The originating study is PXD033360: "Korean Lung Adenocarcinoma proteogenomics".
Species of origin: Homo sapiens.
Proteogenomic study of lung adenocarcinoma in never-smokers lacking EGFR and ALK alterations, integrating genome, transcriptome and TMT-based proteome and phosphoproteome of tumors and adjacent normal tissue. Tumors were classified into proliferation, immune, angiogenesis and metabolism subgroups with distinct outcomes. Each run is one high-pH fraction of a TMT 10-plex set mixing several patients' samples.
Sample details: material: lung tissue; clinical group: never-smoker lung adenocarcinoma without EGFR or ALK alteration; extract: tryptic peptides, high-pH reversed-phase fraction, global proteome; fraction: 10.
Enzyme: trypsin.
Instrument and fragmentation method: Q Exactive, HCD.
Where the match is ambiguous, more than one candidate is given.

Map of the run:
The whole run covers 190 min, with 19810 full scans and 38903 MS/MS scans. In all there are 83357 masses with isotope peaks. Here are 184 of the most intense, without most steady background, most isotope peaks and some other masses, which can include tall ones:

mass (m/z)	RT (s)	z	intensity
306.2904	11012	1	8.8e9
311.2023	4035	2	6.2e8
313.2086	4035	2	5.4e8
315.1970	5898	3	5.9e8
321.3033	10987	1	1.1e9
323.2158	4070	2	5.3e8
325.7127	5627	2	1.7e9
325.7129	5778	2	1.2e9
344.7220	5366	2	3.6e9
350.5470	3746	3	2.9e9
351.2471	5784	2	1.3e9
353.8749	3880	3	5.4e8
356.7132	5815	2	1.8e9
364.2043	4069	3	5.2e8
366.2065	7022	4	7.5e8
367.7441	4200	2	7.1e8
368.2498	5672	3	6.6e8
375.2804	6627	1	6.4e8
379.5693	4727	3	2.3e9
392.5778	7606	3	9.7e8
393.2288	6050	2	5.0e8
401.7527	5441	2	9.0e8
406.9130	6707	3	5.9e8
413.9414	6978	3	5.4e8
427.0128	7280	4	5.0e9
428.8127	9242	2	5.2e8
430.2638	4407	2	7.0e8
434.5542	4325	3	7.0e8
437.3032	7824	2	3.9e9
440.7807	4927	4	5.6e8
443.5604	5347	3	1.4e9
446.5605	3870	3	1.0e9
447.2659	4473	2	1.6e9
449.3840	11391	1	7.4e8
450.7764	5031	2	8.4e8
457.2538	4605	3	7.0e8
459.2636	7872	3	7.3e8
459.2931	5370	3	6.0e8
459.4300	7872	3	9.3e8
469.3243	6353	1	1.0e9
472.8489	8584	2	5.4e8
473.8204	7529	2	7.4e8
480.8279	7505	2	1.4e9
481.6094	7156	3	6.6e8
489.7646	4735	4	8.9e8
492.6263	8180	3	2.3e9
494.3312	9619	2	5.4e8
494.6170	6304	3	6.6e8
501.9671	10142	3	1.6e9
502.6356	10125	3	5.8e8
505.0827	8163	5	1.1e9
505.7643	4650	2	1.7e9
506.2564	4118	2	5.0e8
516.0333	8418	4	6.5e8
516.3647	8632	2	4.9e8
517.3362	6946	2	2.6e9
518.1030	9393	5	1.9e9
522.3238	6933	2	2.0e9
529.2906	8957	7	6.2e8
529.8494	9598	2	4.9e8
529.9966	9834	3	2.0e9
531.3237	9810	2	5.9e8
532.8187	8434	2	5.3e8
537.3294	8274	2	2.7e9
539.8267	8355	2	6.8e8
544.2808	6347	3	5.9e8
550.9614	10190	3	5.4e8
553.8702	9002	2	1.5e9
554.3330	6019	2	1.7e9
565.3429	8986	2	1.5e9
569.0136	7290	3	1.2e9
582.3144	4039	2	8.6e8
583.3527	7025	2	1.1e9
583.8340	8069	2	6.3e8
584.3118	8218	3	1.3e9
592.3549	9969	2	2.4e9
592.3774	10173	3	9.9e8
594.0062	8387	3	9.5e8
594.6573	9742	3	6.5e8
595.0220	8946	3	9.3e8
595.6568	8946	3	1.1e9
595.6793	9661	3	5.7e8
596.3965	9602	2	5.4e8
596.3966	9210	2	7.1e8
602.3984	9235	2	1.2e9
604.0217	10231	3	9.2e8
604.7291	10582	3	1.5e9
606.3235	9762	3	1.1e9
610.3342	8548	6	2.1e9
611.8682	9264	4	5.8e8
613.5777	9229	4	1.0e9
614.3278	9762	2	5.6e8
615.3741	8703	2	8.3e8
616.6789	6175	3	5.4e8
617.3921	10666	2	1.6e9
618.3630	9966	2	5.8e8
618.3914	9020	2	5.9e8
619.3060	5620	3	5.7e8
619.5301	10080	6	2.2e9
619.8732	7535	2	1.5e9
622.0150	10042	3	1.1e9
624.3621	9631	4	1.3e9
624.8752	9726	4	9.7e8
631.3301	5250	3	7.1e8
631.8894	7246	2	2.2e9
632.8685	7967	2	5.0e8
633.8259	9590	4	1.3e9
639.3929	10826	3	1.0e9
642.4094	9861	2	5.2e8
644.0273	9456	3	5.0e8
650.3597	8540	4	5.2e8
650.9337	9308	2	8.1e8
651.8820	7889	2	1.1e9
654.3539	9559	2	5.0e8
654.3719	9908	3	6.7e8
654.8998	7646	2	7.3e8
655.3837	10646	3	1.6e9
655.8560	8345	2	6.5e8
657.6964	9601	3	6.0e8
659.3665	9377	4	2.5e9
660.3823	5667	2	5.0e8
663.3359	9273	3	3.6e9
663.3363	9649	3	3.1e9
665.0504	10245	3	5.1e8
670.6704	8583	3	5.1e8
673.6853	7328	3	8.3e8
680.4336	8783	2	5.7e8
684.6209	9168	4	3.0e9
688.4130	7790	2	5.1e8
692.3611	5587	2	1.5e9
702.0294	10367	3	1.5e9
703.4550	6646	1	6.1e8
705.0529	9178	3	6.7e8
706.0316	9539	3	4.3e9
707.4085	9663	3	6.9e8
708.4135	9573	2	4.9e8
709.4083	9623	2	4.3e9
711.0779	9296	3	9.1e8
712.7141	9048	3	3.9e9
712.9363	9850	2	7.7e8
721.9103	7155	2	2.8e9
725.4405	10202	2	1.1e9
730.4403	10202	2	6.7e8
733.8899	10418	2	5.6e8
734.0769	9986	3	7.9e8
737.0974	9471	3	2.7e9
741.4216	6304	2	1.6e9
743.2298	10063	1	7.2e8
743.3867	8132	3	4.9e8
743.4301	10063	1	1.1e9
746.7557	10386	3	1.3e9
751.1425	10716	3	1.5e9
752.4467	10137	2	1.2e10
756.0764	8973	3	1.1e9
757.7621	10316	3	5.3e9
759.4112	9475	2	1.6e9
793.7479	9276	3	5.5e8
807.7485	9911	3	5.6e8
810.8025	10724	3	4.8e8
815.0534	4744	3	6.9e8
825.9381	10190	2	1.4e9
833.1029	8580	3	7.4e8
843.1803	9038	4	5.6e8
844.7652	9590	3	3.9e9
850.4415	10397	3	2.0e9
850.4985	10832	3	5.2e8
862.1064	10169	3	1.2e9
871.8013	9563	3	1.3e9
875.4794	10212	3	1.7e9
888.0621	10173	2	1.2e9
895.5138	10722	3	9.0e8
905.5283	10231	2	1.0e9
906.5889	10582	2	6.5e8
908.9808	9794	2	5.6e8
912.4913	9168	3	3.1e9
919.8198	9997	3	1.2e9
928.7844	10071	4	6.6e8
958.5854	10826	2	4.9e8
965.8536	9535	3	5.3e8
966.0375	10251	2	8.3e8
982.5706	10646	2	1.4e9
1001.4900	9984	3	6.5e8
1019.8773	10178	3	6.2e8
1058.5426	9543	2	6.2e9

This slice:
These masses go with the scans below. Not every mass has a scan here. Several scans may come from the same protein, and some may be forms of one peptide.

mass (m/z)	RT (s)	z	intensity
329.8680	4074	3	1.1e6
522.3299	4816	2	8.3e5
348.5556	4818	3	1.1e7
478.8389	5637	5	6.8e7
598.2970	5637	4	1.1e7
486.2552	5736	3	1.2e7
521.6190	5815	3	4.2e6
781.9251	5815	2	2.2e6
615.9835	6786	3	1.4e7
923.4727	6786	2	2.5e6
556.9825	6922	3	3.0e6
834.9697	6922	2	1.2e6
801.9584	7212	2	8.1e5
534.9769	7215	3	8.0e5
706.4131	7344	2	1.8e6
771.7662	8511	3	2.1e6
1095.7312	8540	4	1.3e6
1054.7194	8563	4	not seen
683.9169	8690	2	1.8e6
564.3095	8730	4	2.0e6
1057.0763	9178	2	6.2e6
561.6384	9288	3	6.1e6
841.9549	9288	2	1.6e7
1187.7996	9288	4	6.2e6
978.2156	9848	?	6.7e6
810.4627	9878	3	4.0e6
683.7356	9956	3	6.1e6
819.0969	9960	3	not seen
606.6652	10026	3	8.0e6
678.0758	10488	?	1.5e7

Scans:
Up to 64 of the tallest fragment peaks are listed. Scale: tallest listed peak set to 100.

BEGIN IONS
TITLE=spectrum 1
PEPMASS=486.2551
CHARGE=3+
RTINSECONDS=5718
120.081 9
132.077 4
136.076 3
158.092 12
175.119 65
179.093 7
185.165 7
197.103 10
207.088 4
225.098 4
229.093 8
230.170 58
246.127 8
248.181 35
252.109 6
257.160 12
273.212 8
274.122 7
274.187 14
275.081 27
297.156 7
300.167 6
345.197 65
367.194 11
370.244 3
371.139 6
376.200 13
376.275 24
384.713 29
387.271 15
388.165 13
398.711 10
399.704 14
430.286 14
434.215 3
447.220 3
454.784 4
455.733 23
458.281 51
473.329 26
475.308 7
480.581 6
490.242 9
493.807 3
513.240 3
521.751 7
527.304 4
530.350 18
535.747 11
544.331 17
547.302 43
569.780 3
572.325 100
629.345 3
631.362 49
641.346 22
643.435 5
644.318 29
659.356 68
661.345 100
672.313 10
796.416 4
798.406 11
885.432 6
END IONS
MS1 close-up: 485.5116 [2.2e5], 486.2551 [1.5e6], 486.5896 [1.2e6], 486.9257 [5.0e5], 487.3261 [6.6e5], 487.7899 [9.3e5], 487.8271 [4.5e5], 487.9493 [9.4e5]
Top hit: [+229.1629]-DLNSHNC[+57.0215]LVR
Confidence: very strong, 99%
From: LIM domain kinase 1 (LIMK1, P53667)
Fragment assignments:
y1-NH3: 158.092
y1: 175.119
int. SH-CO: 197.103
int. SH-H2O: 207.088
int. SH: 225.098
intact tag: 230.170
int. C[+57.0215]L-CO: 246.127
int. HN: 252.109
y2-NH3: 257.160
int. C[+57.0215]L: 274.122
y2: 274.187
int. NC[+57.0215]: 275.081
b1: 345.197
y3-NH3: 370.244
y3: 387.271
int. NC[+57.0215]L: 388.165
b5++: 398.711
y6++: 399.704
a2: 430.286
y7-H2O++: 434.215
b6-NH3++: 447.220
b6++: 455.733
b2: 458.281
prec-NH3+++: 480.581
b7++: 535.747
a3: 544.331
y4: 547.302
b3: 572.325
a4: 631.362
b4-H2O: 641.346
y5-NH3: 644.318
b4: 659.356
y5: 661.345
b5: 796.416
y6: 798.406
y7: 885.432

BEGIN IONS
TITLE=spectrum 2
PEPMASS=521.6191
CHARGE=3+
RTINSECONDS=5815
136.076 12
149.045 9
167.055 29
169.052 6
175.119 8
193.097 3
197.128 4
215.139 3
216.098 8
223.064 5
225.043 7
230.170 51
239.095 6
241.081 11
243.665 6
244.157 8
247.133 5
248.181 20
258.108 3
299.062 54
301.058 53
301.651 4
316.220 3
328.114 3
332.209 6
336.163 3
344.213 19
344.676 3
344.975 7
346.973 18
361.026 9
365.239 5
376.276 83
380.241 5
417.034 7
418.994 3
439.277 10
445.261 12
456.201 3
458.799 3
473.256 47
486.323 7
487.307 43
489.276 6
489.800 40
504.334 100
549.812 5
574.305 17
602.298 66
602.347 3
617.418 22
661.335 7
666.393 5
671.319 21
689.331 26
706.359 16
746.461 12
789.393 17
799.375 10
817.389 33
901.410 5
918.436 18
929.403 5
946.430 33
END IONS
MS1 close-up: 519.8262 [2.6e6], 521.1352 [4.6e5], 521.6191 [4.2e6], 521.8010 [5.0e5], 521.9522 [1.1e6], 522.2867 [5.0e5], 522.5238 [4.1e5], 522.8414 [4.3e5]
Top hit: [+229.1629]-NEESQEIQK[+229.1629]
Confidence: very strong, 99%
From: Rho-associated protein kinase 2 (ROCK2, O75116)
Fragment assignments:
int. SQ: 216.098
intact tag: 230.170
y2-NH3++: 244.157
int. QE: 258.108
a1: 316.220
b1: 344.213
y1: 376.276
a2: 445.261
b2: 473.256
y2-H2O: 486.323
y2-NH3: 487.307
y2: 504.334
a3: 574.305
b3: 602.298
y3: 617.418
a4: 661.335
b4-H2O: 671.319
b4: 689.331
y4: 746.461
a5: 789.393
b5-H2O: 799.375
b5: 817.389
a6: 918.436
b6-NH3: 929.403
b6: 946.430

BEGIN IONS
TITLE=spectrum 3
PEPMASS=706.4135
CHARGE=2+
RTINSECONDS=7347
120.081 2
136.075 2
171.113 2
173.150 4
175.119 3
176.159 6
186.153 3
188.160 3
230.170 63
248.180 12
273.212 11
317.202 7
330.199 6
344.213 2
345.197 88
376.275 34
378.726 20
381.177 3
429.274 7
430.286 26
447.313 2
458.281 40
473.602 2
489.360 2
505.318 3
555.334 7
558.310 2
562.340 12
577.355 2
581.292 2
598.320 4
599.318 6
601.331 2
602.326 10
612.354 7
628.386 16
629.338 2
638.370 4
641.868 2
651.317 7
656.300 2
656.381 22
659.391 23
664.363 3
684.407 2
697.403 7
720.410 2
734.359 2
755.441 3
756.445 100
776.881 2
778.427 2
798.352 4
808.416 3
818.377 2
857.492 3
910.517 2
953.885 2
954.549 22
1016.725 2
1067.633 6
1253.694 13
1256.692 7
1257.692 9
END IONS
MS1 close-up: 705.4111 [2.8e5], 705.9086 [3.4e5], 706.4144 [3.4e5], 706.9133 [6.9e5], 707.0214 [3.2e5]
Top hit: [+229.1629]-DLPTPPGEK[+229.1629]
Confidence: very strong, 99%
From: Valine--tRNA ligase (VARS1, P26640)
Fragment assignments:
intact tag: 230.170
a1: 317.202
y4++: 330.199
b1: 345.197
y1: 376.275
y5++: 378.726
int. PPGE: 381.177
a2: 430.286
b2: 458.281
y2: 505.318
b3: 555.334
y3: 562.340
a4: 628.386
b4-H2O: 638.370
b4: 656.381
y4: 659.391
prec-H2O++: 697.403
y5: 756.445
y6: 857.492
y7: 954.549
y8: 1067.633

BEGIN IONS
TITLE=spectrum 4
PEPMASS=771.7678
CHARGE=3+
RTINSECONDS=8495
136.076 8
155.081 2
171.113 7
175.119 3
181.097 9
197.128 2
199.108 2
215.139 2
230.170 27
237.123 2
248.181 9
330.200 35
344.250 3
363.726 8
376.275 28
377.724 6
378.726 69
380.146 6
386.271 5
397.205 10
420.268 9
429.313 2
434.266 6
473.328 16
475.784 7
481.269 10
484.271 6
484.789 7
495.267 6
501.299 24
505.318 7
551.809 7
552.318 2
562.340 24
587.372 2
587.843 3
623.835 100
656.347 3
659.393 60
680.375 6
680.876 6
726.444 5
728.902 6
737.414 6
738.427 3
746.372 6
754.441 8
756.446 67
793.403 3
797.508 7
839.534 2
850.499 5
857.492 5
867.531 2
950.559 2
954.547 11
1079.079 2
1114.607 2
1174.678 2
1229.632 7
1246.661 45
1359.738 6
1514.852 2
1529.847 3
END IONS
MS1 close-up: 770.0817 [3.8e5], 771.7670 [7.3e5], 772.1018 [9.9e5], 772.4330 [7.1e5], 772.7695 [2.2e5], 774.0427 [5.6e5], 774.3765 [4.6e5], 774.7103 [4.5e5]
Against scan 3, the neutral mass is about 901.47 Da heavier. The peaks in common include that scan's y2, y3, y4, y4++, y5, y5++, y6 and y7. Shifted by that mass: that scan's b1 to 1246.661 (b9 here), b2 to 1359.738 (b10 here).
Top hit: [+229.1629]-RDPGVITYDLPTPPGEK[+229.1629]
Confidence: very strong, 99%
From: Valine--tRNA ligase (VARS1, P26640)
Fragment assignments:
immonium Y: 136.076
int. PG: 155.081
int. PT-CO: 171.113
int. PT-H2O: 181.097
int. IT-H2O: 197.128
int. PT: 199.108
int. IT: 215.139
intact tag: 230.170
y4++: 330.200
y1: 376.275
b5++: 377.724
y5++: 378.726
int. TYD: 380.146
b1: 386.271
b6++: 434.266
b7-H2O++: 475.784
b2-NH3: 484.271
b7++: 484.789
b2: 501.299
y2: 505.318
y3: 562.340
b9++: 623.835
y4: 659.393
b10++: 680.375
b10++ 13C: 680.876
a5: 726.444
b11++: 728.902
b5-NH3: 737.414
b5: 754.441
y5: 756.446
a6: 839.534
b6-NH3: 850.499
y6: 857.492
b6: 867.531
b7-H2O: 950.559
y7: 954.547
b8-NH3: 1114.607
b9-NH3: 1229.632
b9: 1246.661
b10: 1359.738

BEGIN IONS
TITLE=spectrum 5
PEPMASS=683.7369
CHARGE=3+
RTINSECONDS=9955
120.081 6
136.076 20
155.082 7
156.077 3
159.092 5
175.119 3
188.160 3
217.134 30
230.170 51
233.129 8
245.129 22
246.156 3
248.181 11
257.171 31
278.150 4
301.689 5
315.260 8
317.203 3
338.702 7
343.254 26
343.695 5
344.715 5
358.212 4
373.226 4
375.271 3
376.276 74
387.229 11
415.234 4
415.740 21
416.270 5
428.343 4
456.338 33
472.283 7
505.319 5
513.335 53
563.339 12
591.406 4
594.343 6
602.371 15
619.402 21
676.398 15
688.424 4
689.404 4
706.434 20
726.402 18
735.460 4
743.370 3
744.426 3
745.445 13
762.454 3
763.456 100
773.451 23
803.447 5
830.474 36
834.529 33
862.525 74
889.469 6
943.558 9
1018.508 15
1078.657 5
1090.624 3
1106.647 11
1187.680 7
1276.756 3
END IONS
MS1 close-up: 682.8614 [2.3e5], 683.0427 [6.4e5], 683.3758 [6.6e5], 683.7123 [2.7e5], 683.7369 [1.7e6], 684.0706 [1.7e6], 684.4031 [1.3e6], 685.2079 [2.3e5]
Top hit: [+229.1629]-LLYSGVPFLGPYHK[+229.1629]
Confidence: very strong, 99%
From: Suppressor of tumorigenicity 14 protein (ST14, Q9Y5Y6)
Fragment assignments:
immonium F: 120.081
immonium Y: 136.076
int. GP: 155.082
int. PF-CO: 217.134
intact tag: 230.170
int. PF: 245.129
y2++: 257.171
a1: 315.260
y3++: 338.702
b1: 343.254
int. PFL: 358.212
y1: 376.276
y4++: 387.229
int. PFLG: 415.234
y5++: 415.740
a2: 428.343
b2: 456.338
y6++: 472.283
y2: 513.335
a3: 591.406
y8++: 594.343
b3: 619.402
y3: 676.398
b4-H2O: 688.424
b4: 706.434
a5: 735.460
b5-H2O: 745.445
b5: 763.456
y4: 773.451
y5: 830.474
a6: 834.529
b6: 862.525
y6: 943.558
a8: 1078.657
y7: 1090.624
b8: 1106.647
y8: 1187.680
b10: 1276.756

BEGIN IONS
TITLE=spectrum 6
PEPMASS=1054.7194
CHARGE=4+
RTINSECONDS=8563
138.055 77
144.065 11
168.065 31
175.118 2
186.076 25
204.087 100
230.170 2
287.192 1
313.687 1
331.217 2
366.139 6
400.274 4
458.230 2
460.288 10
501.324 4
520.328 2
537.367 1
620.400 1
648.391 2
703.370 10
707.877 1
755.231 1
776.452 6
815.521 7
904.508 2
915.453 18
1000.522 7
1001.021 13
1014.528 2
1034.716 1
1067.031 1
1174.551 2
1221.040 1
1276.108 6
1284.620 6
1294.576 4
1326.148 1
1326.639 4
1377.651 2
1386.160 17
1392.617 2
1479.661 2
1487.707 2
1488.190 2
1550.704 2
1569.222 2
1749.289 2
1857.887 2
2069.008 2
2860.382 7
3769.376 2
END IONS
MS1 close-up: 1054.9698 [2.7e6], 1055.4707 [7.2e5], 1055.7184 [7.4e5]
Top hit: [+229.1629]-GLTFQQNASSMC[+57.0215]VPDQDTAIR carrying about 1648 Da of N-glycan of unsettled composition
Confidence: strong, 90%
From: Immunoglobulin heavy constant mu (IGHM, P01871) (or a close relative)
Fragment assignments:
ox HexNAc fragment: 138.055
ox HexNAc fragment: 144.065
ox HexNAc-2H2O: 168.065
y1: 175.118
ox HexNAc-H2O: 186.076
ox HexNAc: 204.087
intact tag: 230.170
b1: 287.192
ox HexHexNAc: 366.139
b2: 400.274
y8++: 458.230
y4: 460.288
b3: 501.324
a4: 620.400
b4: 648.391
y6: 703.370
b5: 776.452
b6: 904.508
y8: 915.453
y9: 1014.528
y10: 1174.551
Y0++: 1284.620
b11-NH3: 1377.651
Y1++: 1386.160
y12: 1392.617
y13: 1479.661
Y2++: 1487.707
y14: 1550.704

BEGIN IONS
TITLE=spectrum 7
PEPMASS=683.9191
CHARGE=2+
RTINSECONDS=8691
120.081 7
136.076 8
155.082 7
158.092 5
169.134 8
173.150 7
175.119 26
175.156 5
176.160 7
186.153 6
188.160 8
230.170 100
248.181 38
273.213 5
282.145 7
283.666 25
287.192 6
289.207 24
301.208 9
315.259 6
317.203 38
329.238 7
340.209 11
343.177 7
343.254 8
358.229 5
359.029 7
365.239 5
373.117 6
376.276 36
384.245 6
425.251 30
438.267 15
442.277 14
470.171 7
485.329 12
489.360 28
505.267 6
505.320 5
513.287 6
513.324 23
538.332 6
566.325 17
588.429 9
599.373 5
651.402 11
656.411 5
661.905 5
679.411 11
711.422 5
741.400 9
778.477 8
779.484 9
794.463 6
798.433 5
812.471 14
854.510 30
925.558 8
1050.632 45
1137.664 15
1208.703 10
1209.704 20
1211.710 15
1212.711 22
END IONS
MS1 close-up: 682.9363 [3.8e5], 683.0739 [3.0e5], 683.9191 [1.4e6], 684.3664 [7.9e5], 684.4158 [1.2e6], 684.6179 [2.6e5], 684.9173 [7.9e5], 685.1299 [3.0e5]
Top hit: [+229.1629]-SPVPTTLPGLR
Confidence: very strong, 99%
From: Tensin-2 (TNS2, Q63HR2)
Fragment assignments:
y1-NH3: 158.092
y1: 175.119
intact tag: 230.170
a1: 289.207
b1: 317.203
y4-NH3: 425.251
y4: 442.277
a3: 485.329
b3: 513.324
y5-NH3: 538.332
y6: 656.411
b5: 711.422
b6-H2O: 794.463
b6: 812.471
y8: 854.510
b7: 925.558
y10: 1050.632

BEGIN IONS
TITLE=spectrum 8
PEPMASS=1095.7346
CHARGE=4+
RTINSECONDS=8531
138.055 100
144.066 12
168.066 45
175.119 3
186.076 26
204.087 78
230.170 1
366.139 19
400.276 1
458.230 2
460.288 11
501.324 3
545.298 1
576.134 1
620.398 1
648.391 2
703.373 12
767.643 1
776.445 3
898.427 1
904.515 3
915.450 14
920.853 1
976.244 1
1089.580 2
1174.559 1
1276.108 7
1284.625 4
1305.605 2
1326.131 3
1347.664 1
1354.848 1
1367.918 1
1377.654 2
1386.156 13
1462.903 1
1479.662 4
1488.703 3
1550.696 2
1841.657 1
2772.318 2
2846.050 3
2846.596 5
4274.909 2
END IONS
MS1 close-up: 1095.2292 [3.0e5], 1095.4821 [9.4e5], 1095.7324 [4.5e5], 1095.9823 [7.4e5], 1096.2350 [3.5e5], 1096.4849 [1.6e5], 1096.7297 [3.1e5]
Top hit: [+229.1629]-GLTFQQNASSMC[+57.0215]VPDQDTAIR with an N-glycan of about 1810 Da, composition not settled, taking the precursor as the M+2 isotope peak
Confidence: strong, 90%
From: Immunoglobulin heavy constant mu (IGHM, P01871) (or a close relative)
Fragment assignments:
ox HexNAc fragment: 138.055
ox HexNAc fragment: 144.066
ox HexNAc-2H2O: 168.066
y1: 175.119
ox HexNAc-H2O: 186.076
ox HexNAc: 204.087
intact tag: 230.170
ox HexHexNAc: 366.139
b2: 400.276
y8++: 458.230
y4: 460.288
b3: 501.324
a4: 620.398
b4: 648.391
y6: 703.373
b5: 776.445
y8-NH3: 898.427
b6: 904.515
y8: 915.450
b8: 1089.580
y10: 1174.559
Y0++: 1284.625
y11: 1305.605
b11-NH3: 1377.654
Y1++: 1386.156
y13: 1479.662
y14: 1550.696

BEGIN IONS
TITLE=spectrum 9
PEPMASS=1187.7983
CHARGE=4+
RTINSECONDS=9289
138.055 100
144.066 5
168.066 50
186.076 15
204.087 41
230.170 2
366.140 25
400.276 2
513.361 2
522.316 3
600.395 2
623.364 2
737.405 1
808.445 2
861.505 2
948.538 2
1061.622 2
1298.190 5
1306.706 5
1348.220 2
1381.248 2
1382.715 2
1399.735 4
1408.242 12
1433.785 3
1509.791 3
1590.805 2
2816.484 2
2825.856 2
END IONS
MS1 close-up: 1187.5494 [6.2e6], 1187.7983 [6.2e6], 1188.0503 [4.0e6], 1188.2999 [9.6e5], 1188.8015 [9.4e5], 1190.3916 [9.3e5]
Top hit: [+229.1629]-LGLSFNSISAVDNGSLANTPHLR, glycosylated (about 2134 Da of glycan, composition uncertain), taking the precursor as the M+2 isotope peak
Confidence: strong, 90%
From: Decorin (DCN, P07585)
Fragment assignments:
ox HexNAc fragment: 138.055
ox HexNAc fragment: 144.066
ox HexNAc-2H2O: 168.066
ox HexNAc-H2O: 186.076
ox HexNAc: 204.087
intact tag: 230.170
ox HexHexNAc: 366.140
b2: 400.276
b3: 513.361
y4: 522.316
b4: 600.395
y5: 623.364
y6: 737.405
y7: 808.445
b6: 861.505
b7: 948.538
b8: 1061.622
Y0++: 1306.706
Y1++: 1408.242
b12: 1433.785
Y2++: 1509.791
Y3++: 1590.805

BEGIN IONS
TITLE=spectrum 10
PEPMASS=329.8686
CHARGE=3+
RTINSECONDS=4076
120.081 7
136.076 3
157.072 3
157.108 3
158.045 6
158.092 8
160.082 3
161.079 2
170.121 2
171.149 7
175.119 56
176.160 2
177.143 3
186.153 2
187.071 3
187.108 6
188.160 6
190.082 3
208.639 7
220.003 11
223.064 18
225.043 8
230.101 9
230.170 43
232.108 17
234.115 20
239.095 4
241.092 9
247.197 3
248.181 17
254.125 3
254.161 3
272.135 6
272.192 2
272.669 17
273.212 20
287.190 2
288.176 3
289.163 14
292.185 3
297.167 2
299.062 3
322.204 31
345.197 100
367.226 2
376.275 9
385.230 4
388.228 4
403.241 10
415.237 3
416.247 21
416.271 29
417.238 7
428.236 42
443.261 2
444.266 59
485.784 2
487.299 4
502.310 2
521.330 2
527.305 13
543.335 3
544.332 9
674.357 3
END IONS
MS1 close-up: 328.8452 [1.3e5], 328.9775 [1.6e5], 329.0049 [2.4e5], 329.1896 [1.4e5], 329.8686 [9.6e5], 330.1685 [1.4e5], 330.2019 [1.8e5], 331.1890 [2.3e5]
Top hit: [+229.1629]-N[+0.9840]VVGGRR
Confidence: strong, 90%
From: 14-3-3 protein theta (YWHAQ, P27348)
Fragment assignments:
y1-H2O: 157.108
y1-NH3: 158.092
y1: 175.119
intact tag: 230.170
y5++: 272.669
y6++: 322.204
b1: 345.197
a2: 416.271
y4-NH3: 428.236
b2: 444.266
y5-NH3: 527.305
b3: 543.335
y5: 544.332

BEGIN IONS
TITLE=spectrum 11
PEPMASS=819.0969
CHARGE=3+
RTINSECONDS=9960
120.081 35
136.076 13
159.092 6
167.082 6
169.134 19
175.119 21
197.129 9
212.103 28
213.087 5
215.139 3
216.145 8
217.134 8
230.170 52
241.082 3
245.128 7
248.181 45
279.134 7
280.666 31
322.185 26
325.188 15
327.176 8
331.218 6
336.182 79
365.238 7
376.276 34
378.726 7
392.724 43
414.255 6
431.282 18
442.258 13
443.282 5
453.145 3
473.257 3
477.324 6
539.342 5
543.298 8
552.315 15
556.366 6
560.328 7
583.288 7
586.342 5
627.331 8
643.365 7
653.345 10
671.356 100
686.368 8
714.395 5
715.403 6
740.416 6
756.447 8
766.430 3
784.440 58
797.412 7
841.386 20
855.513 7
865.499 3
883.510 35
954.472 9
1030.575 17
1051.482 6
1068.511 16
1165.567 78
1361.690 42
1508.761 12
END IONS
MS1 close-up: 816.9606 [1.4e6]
Top hit: [+229.1629]-TM[+15.9949]EQIVFPVPNIC[+57.0215]EYLTR
Confidence: strong, 90%
From: Inositol 1,4,5-trisphosphate-gated calcium channel ITPR2 (ITPR2, Q14571)
Fragment assignments:
immonium F: 120.081
immonium Y: 136.076
y1: 175.119
intact tag: 230.170
int. PNI: 325.188
b1: 331.218
b2-CH4SO: 414.255
int. C[+57.0215]EY: 453.145
b3-CH4SO: 543.298
y4: 552.315
y9++: 583.288
b4-CH4SO: 671.356
b5-CH4SO: 784.440
y6: 841.386
b6-CH4SO: 883.510
y7: 954.472
b7-CH4SO: 1030.575
y8-NH3: 1051.482
y8: 1068.511
y9: 1165.567
y11: 1361.690
y12: 1508.761

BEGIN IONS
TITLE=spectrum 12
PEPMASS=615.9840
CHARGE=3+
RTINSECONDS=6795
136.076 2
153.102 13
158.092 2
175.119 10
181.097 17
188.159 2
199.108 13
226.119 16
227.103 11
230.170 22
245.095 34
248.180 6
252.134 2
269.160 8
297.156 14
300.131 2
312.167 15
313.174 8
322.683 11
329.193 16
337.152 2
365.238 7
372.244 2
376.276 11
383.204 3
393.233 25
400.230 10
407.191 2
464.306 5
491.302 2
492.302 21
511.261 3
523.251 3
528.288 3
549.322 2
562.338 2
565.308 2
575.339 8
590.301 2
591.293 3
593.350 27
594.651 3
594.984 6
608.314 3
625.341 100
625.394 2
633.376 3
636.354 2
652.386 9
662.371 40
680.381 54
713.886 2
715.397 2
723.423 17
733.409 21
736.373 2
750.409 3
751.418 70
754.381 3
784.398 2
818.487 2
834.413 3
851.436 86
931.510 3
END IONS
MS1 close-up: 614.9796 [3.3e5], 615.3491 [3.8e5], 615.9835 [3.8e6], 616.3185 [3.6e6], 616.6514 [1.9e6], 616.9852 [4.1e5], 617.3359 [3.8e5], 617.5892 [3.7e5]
Top hit: [+229.1629]-YVTSAPM[+15.9949]PEPQAPGR
Confidence: very strong, 99%
From: Immunoglobulin heavy constant mu (IGHM, P01871) (or a close relative)
Fragment assignments:
immonium Y: 136.076
y1-NH3: 158.092
y1: 175.119
int. PE-CO: 199.108
int. PQ: 226.119
int. PE: 227.103
intact tag: 230.170
int. PM[+15.9949]: 245.095
int. PQA: 297.156
y3-NH3: 312.167
y6++: 313.174
y3: 329.193
a1: 365.238
y4-NH3: 383.204
b1: 393.233
y4: 400.230
a2: 464.306
b2: 492.302
y5-NH3: 511.261
int. PEPQA: 523.251
y5: 528.288
b3-H2O: 575.339
b3: 593.350
prec-CH4SO+++: 594.651
prec-CH4SO+++ 13C: 594.984
y6-NH3: 608.314
y6: 625.341
a4: 652.386
b4-H2O: 662.371
b4: 680.381
a5: 723.423
b5-H2O: 733.409
y7-H2O: 736.373
b5: 751.418
y7: 754.381
y8-NH3: 834.413
y8: 851.436
b7-CH4SO: 931.510

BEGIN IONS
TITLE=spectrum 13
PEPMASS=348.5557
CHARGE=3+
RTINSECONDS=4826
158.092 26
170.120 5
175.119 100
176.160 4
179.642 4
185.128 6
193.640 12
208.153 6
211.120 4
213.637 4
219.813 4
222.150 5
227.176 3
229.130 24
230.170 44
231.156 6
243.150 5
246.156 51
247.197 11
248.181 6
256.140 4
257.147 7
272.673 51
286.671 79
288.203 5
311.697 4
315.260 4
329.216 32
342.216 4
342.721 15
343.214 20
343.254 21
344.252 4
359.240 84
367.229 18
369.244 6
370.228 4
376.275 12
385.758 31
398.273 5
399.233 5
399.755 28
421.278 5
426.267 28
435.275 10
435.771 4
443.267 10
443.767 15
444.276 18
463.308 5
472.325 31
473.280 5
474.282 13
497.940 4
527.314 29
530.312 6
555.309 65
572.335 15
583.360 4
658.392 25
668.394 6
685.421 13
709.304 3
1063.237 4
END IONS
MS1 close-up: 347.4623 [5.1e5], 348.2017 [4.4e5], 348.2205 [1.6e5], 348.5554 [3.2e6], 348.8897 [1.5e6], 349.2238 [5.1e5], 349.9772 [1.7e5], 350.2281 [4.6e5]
Top hit: [+229.1629]-RGEILAR
Confidence: very strong, 99%
From: VPS35 endosomal protein-sorting factor-like (VPS35L, Q7Z3J2)
Fragment assignments:
y1-NH3: 158.092
y1: 175.119
int. LA: 185.128
b1++: 193.640
b2-NH3++: 213.637
b2++: 222.150
int. IL: 227.176
y2-NH3: 229.130
intact tag: 230.170
y2: 246.156
b3++: 286.671
y3-NH3: 342.216
b4++: 343.214
y3: 359.240
b5++: 399.755
b2-NH3: 426.267
b6++: 435.275
y4: 472.325
b3-NH3: 555.309
b3: 572.335
y5-H2O: 583.360
y6: 658.392
b4-NH3: 668.394
b4: 685.421

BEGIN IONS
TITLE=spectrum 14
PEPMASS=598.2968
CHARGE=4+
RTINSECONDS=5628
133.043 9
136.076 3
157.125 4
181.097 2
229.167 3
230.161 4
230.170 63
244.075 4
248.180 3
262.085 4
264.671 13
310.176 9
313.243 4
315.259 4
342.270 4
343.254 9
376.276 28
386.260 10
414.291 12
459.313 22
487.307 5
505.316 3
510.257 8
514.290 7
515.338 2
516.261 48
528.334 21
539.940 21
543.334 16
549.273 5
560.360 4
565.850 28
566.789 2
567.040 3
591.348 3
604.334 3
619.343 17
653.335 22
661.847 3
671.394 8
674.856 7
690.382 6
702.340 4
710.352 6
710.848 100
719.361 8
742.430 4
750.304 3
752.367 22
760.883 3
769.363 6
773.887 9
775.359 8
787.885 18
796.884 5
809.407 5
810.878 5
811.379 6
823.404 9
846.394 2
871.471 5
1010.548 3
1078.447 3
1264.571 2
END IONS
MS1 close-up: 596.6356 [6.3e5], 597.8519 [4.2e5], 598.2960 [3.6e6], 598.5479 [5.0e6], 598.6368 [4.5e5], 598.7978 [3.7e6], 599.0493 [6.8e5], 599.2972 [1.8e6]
Top hit: [+229.1629]-LAEQAERYDDMATC[+57.0215]MK[+229.1629]
Confidence: very strong, 99%
From: 14-3-3 protein theta (YWHAQ, P27348)
Fragment assignments:
immonium C(cam): 133.043
immonium Y: 136.076
intact tag: 230.170
a1: 315.259
b1: 343.254
y1: 376.276
b2: 414.291
b7++: 514.290
a3: 515.338
b3: 543.334
b9++: 653.335
b4: 671.394
b10-NH3++: 702.340
b10++: 710.848
b5: 742.430
b6: 871.471
b7-NH3: 1010.548

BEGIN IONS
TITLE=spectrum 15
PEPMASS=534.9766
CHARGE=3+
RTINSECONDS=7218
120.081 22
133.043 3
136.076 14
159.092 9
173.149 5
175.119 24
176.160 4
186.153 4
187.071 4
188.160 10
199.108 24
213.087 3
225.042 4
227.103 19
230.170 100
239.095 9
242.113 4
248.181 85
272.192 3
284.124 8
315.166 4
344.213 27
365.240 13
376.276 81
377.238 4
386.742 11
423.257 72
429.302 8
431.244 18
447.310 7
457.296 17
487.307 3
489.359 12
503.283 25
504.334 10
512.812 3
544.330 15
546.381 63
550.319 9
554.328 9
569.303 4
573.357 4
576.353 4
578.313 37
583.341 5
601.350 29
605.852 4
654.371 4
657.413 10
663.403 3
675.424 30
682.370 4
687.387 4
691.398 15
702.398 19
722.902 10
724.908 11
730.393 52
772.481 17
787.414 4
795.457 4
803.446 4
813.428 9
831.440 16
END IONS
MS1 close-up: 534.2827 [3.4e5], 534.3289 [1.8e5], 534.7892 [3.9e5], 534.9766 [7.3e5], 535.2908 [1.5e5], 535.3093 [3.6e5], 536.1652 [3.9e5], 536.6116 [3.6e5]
Top hit: [+229.1629]-NISGETPEGIK[+229.1629]
Confidence: very strong, 99%
From: HMG box transcription factor BBX (BBX, Q8WY36)
Fragment assignments:
intact tag: 230.170
int. PEG: 284.124
b1: 344.213
y1: 376.276
y5++: 386.742
a2: 429.302
b2: 457.296
y2: 489.359
b3: 544.330
y3: 546.381
a4: 573.357
b4-H2O: 583.341
b4: 601.350
y4-H2O: 657.413
y4: 675.424
a5: 702.398
b5: 730.393
y5: 772.481
a6: 803.446
b6-H2O: 813.428
b6: 831.440

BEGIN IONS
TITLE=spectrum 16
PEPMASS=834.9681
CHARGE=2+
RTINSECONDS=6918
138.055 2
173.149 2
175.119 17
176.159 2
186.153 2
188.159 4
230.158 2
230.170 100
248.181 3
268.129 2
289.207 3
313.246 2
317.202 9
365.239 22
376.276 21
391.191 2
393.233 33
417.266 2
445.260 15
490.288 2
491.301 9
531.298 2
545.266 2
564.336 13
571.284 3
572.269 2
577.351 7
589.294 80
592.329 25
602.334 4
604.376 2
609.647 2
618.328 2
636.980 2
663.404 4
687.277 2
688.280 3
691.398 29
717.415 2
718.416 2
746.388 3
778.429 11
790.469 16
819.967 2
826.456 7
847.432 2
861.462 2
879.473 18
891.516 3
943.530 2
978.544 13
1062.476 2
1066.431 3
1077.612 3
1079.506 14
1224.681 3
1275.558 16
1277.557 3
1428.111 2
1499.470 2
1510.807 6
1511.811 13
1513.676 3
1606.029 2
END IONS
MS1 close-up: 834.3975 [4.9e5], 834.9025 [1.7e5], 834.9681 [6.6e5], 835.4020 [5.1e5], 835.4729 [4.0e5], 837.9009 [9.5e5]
Top hit: [+229.1629]-SQFVVTSNSNK[+229.1629]
Confidence: very strong, 99%
From: Suppressor of tumorigenicity 14 protein (ST14, Q9Y5Y6)
Fragment assignments:
intact tag: 230.170
a1: 289.207
b1: 317.202
y1: 376.276
a2: 417.266
b2: 445.260
a3: 564.336
y3: 577.351
b3: 592.329
a4: 663.404
b4: 691.398
y5: 778.429
b5: 790.469
prec-NH3++: 826.456
y6-H2O: 861.462
y6: 879.473
b6: 891.516
b7: 978.544
y8: 1077.612
y9: 1224.681

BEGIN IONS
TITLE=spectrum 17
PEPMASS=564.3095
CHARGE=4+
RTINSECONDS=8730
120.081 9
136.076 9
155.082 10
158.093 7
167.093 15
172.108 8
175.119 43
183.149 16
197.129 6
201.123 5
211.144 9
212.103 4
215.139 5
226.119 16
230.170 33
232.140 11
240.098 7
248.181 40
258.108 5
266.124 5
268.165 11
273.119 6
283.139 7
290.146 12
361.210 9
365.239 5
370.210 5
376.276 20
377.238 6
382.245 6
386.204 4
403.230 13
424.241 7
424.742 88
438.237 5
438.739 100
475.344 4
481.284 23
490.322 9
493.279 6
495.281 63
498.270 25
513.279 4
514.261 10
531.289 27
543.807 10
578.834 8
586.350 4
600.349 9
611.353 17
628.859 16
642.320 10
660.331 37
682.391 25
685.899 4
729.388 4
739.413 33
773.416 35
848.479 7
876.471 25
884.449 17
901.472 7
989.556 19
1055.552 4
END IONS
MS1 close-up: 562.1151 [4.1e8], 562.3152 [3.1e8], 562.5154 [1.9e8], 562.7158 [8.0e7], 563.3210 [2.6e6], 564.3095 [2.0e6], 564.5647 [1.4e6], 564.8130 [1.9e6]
Top hit: [+229.1629]-MHLAGHLPLGPQLEQLDR
Confidence: strong, 90%
From: LIM domain kinase 1 (LIMK1, P53667)
Fragment assignments:
int. GP: 155.082
y1-NH3: 158.093
y1: 175.119
int. LP-CO: 183.149
int. LP: 211.144
int. PQ: 226.119
intact tag: 230.170
int. EQ-H2O: 240.098
int. EQ: 258.108
int. AGH: 266.124
int. PLG: 268.165
y2-NH3: 273.119
int. GPQ: 283.139
y2: 290.146
b1: 361.210
b5++: 370.210
y3-NH3: 386.204
y3: 403.230
b6++: 438.739
int. PLGPQ: 493.279
b7++: 495.281
b2: 498.270
y4-H2O: 513.279
y4-NH3: 514.261
y4: 531.289
b8++: 543.807
b9++: 600.349
b3: 611.353
b10++: 628.859
y5-H2O: 642.320
y5: 660.331
b4: 682.391
b5: 739.413
y6: 773.416
a6: 848.479
b6: 876.471
y7-NH3: 884.449
y7: 901.472
b7: 989.556
y9: 1055.552

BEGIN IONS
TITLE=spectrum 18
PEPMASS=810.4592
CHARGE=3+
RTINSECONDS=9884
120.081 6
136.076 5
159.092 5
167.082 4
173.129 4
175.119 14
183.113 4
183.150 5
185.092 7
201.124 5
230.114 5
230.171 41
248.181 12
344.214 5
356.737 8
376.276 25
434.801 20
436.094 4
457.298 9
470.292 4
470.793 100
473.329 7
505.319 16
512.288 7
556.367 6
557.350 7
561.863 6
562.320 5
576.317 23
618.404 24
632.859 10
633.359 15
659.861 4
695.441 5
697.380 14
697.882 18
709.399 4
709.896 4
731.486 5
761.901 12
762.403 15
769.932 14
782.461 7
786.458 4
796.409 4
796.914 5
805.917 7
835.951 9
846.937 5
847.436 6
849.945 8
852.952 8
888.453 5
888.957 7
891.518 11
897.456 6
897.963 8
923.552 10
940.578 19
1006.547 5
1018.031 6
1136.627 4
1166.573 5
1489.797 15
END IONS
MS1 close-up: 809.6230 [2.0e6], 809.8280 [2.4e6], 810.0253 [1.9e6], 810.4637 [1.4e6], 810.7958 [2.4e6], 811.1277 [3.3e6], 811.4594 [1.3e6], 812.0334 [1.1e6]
Top hit: [+229.1629]-NLVRLDPILC[+57.0215]DC[+57.0215]ILEK[+229.1629]
Confidence: very strong, 99%
From: Eukaryotic translation initiation factor 2D (EIF2D, P41214)
Fragment assignments:
intact tag: 230.171
b1: 344.214
b4++: 356.737
y1: 376.276
int. C[+57.0215]DC[+57.0215]: 436.094
b2: 457.298
b6++: 470.793
y2: 505.319
b3: 556.367
y3: 618.404
b4-NH3: 695.441
y4: 731.486
b11++: 769.932
b12++: 849.945
y5: 891.518
b6-NH3: 923.552
b6: 940.578
y6: 1006.547
y7: 1166.573
y10: 1489.797

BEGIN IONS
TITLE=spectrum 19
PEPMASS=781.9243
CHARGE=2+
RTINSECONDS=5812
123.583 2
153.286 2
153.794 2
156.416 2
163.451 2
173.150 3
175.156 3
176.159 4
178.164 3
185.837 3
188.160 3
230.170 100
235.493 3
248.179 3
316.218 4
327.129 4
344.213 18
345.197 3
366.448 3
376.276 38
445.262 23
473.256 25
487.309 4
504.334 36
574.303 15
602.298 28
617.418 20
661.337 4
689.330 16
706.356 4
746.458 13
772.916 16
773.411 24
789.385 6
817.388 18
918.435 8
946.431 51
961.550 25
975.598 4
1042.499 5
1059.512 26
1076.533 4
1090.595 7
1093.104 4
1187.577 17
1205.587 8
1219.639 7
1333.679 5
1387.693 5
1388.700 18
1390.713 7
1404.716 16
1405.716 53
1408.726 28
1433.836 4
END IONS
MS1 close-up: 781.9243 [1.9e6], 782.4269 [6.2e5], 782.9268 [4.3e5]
The same neutral mass as scan 2, in a different charge state and at about the same time. Recurring here: that scan's b3, b4, b5, b6, y1, y2, y3 and y4.
Top hit: [+229.1629]-NEESQEIQK[+229.1629]
Confidence: very strong, 99%
From: Rho-associated protein kinase 2 (ROCK2, O75116)
Fragment assignments:
intact tag: 230.170
a1: 316.218
b1: 344.213
y1: 376.276
a2: 445.262
b2: 473.256
y2-NH3: 487.309
y2: 504.334
a3: 574.303
b3: 602.298
y3: 617.418
a4: 661.337
b4: 689.330
y4: 746.458
prec-H2O++: 772.916
prec-NH3++: 773.411
b5: 817.388
a6: 918.435
b6: 946.431
y6: 961.550
b7: 1059.512
y7: 1090.595
b8: 1187.577
y8: 1219.639

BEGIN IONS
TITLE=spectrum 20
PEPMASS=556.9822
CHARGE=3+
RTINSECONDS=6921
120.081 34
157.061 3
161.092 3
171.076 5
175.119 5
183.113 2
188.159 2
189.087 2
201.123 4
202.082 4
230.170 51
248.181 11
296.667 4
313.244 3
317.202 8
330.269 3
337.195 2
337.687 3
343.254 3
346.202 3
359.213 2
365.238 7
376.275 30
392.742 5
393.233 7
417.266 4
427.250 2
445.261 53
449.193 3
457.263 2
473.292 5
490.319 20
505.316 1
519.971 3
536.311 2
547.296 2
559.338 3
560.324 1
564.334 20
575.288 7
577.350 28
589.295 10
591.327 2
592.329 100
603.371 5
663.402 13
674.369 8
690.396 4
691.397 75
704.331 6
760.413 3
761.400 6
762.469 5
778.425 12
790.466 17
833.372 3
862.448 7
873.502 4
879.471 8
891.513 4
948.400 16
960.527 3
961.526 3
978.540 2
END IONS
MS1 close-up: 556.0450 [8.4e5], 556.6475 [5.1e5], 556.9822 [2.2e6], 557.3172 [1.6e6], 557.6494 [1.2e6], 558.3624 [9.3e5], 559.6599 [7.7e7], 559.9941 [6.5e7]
Same neutral mass as scan 16, at another charge and at about the same time. Recurring here: that scan's b4, b5, b6, b7, y1, y3, y5 and y6.
Top hit: [+229.1629]-SQFVVTSNSNK[+229.1629]
Confidence: very strong, 99%
From: Suppressor of tumorigenicity 14 protein (ST14, Q9Y5Y6)
Fragment assignments:
immonium F: 120.081
int. TS-CO: 161.092
int. TS-H2O: 171.076
int. VT-H2O: 183.113
int. TS: 189.087
int. VT: 201.123
int. SN: 202.082
intact tag: 230.170
b1: 317.202
y4-H2O++: 337.195
y4-NH3++: 337.687
y4++: 346.202
y1: 376.275
a2: 417.266
b2-H2O: 427.250
b2: 445.261
y2-NH3: 473.292
y2: 490.319
y3-H2O: 559.338
y3-NH3: 560.324
a3: 564.334
y3: 577.350
b3: 592.329
a4: 663.402
b4-NH3: 674.369
b4: 691.397
y5-H2O: 760.413
y5-NH3: 761.400
a5: 762.469
y5: 778.425
b5: 790.466
y6-NH3: 862.448
b6-H2O: 873.502
y6: 879.471
b6: 891.513
b7-H2O: 960.527
b7-NH3: 961.526
b7: 978.540

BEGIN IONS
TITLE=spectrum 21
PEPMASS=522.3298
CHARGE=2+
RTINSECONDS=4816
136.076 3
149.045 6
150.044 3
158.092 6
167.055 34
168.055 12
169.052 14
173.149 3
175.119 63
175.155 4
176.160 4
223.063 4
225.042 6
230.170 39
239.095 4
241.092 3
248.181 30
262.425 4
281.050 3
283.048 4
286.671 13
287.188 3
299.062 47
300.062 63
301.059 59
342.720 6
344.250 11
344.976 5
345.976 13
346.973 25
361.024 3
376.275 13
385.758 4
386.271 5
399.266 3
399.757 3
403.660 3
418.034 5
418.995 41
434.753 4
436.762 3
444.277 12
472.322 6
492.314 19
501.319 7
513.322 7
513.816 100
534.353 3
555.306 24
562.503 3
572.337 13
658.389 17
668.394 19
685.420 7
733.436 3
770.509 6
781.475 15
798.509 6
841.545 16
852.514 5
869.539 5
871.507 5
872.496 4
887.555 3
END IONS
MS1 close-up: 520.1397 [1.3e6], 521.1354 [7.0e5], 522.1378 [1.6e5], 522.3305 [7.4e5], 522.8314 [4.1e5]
The same neutral mass as scan 13, in a different charge state and at about the same time. Recurring here: scan 13's b3, b4, b5++, y1, y4 and y6.
Top hit: [+229.1629]-RGEILAR
Confidence: strong, 85%
From: VPS35 endosomal protein-sorting factor-like (VPS35L, Q7Z3J2)
Fragment assignments:
y1-NH3: 158.092
y1: 175.119
intact tag: 230.170
b1: 386.271
b5++: 399.757
y4: 472.322
prec-H2O++: 513.322
prec-NH3++: 513.816
b3-NH3: 555.306
b3: 572.337
y6: 658.389
b4-NH3: 668.394
b4: 685.420
a5: 770.509
b5-NH3: 781.475
b5: 798.509
a6: 841.545
b6-NH3: 852.514
b6: 869.539

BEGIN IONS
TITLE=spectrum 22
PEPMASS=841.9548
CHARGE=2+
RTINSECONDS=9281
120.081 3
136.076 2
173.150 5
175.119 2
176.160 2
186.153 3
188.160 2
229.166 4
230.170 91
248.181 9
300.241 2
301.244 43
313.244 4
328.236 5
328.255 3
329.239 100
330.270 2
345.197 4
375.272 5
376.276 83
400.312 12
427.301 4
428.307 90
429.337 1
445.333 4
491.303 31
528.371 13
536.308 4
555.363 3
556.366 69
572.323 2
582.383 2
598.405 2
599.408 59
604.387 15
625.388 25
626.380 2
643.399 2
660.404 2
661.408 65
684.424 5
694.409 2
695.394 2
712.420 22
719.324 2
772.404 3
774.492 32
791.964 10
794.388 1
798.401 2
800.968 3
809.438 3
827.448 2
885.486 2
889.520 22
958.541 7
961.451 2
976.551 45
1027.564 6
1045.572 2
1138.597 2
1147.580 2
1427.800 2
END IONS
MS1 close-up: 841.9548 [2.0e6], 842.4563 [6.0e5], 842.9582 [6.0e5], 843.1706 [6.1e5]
Top hit: [+229.1629]-VVQC[+47.9847]SDLGLDK[+229.1629]
Confidence: strong, 90%
From: Decorin (DCN, P07585)
Fragment assignments:
intact tag: 230.170
a1: 301.244
b1: 329.239
y1: 376.276
a2: 400.312
b2: 428.307
y2: 491.303
a3: 528.371
b3: 556.366
y3: 604.387
y4-H2O: 643.399
y4: 661.408
y5: 774.492
b5: 794.388
y6: 889.520
y7-H2O: 958.541
y7: 976.551

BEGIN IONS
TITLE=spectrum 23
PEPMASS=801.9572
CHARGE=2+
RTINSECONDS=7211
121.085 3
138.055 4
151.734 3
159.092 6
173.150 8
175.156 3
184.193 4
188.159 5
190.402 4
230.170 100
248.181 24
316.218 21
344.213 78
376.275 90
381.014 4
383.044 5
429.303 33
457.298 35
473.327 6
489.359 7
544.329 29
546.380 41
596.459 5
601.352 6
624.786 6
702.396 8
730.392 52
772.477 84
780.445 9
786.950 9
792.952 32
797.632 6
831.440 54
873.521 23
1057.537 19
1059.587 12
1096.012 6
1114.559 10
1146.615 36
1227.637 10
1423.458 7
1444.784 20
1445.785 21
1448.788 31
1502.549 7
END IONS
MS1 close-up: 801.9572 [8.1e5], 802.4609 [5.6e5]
Same neutral mass as scan 15, at another charge and at about the same time. Shared peaks include that scan's b3, b4, b5, b6, y1, y2, y3 and y5.
Top hit: [+229.1629]-NISGETPEGIK[+229.1629]
Confidence: very strong, 99%
From: HMG box transcription factor BBX (BBX, Q8WY36)
Fragment assignments:
intact tag: 230.170
a1: 316.218
b1: 344.213
y1: 376.275
a2: 429.303
b2: 457.298
y2: 489.359
b3: 544.329
y3: 546.380
b4: 601.352
a5: 702.396
b5: 730.392
y5: 772.477
prec-H2O++: 792.952
b6: 831.440
y6: 873.521
b8: 1057.537
y8: 1059.587
b9: 1114.559
y9: 1146.615
b10: 1227.637

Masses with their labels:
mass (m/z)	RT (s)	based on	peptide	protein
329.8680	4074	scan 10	[+229.1629]-N[+0.9840]VVGGRR	YWHAQ
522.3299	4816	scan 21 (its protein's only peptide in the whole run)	[+229.1629]-RGEILAR	VPS35L (rests on one peptide)
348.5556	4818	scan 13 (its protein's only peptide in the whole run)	[+229.1629]-RGEILAR	VPS35L (rests on one peptide)
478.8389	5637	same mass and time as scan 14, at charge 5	[+229.1629]-LAEQAERYDDMATC[+57.0215]MK[+229.1629]	YWHAQ
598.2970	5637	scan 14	[+229.1629]-LAEQAERYDDMATC[+57.0215]MK[+229.1629]	YWHAQ
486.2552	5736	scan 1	[+229.1629]-DLNSHNC[+57.0215]LVR	LIMK1
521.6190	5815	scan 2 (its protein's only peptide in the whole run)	[+229.1629]-NEESQEIQK[+229.1629]	ROCK2 (rests on one peptide)
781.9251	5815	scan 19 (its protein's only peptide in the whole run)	[+229.1629]-NEESQEIQK[+229.1629]	ROCK2 (rests on one peptide)
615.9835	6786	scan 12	[+229.1629]-YVTSAPM[+15.9949]PEPQAPGR	IGHM (or a close relative)
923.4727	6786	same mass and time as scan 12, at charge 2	[+229.1629]-YVTSAPM[+15.9949]PEPQAPGR	IGHM (or a close relative)
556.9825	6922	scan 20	[+229.1629]-SQFVVTSNSNK[+229.1629]	ST14
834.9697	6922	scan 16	[+229.1629]-SQFVVTSNSNK[+229.1629]	ST14
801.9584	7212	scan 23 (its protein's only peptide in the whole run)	[+229.1629]-NISGETPEGIK[+229.1629]	BBX (rests on one peptide)
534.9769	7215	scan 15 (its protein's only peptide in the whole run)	[+229.1629]-NISGETPEGIK[+229.1629]	BBX (rests on one peptide)
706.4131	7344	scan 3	[+229.1629]-DLPTPPGEK[+229.1629]	VARS1
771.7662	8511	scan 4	[+229.1629]-RDPGVITYDLPTPPGEK[+229.1629]	VARS1
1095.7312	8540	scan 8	[+229.1629]-GLTFQQNASSMC[+57.0215]VPDQDTAIR plus an N-glycan near 1810 Da; its composition is open, taking the precursor as the M+2 isotope peak	IGHM (or a close relative)
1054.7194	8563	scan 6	[+229.1629]-GLTFQQNASSMC[+57.0215]VPDQDTAIR plus an N-glycan near 1648 Da; its composition is open	IGHM (or a close relative)
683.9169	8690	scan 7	[+229.1629]-SPVPTTLPGLR	TNS2
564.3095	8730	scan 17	[+229.1629]-MHLAGHLPLGPQLEQLDR	LIMK1
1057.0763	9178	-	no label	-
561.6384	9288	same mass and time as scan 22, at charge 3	[+229.1629]-VVQC[+47.9847]SDLGLDK[+229.1629]	DCN
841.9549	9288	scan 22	[+229.1629]-VVQC[+47.9847]SDLGLDK[+229.1629]	DCN
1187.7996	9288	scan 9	[+229.1629]-LGLSFNSISAVDNGSLANTPHLR plus an N-glycan near 2134 Da; its composition is open, taking the precursor as the M+2 isotope peak	DCN
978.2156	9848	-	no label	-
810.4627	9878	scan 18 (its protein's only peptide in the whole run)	[+229.1629]-NLVRLDPILC[+57.0215]DC[+57.0215]ILEK[+229.1629]	EIF2D (rests on one peptide)
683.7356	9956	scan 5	[+229.1629]-LLYSGVPFLGPYHK[+229.1629]	ST14
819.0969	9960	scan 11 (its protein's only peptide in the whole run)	[+229.1629]-TM[+15.9949]EQIVFPVPNIC[+57.0215]EYLTR	ITPR2 (rests on one peptide)
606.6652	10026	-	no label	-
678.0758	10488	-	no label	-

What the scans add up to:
- Scans 1 and 17: 2 peptides of LIM domain kinase 1 (LIMK1, P53667). These scans cover residues 460-469 and 609-626 of its 647 residues.
- Scans 3 and 4: 2 peptides of Valine--tRNA ligase (VARS1, P26640). These scans cover residues 273-289 of its 1264 residues.
- Scans 5, 16 and 20: 2 peptides of Suppressor of tumorigenicity 14 protein (ST14, Q9Y5Y6). These scans cover residues 126-139 and 414-424 of its 855 residues.
- Scans 6, 8 and 12: 2 peptides of Immunoglobulin heavy constant mu (IGHM, P01871). These scans cover residues 203-223 and 377-391 of its 474 residues. Each could also come from a close relative.
- Scans 9 and 22: 2 peptides of Decorin (DCN, P07585). These scans cover residues 64-74 and 250-272 of its 359 residues.
- Scans 10 and 14: 2 peptides of 14-3-3 protein theta (YWHAQ, P27348). These scans cover residues 12-27 and 50-56 of its 245 residues.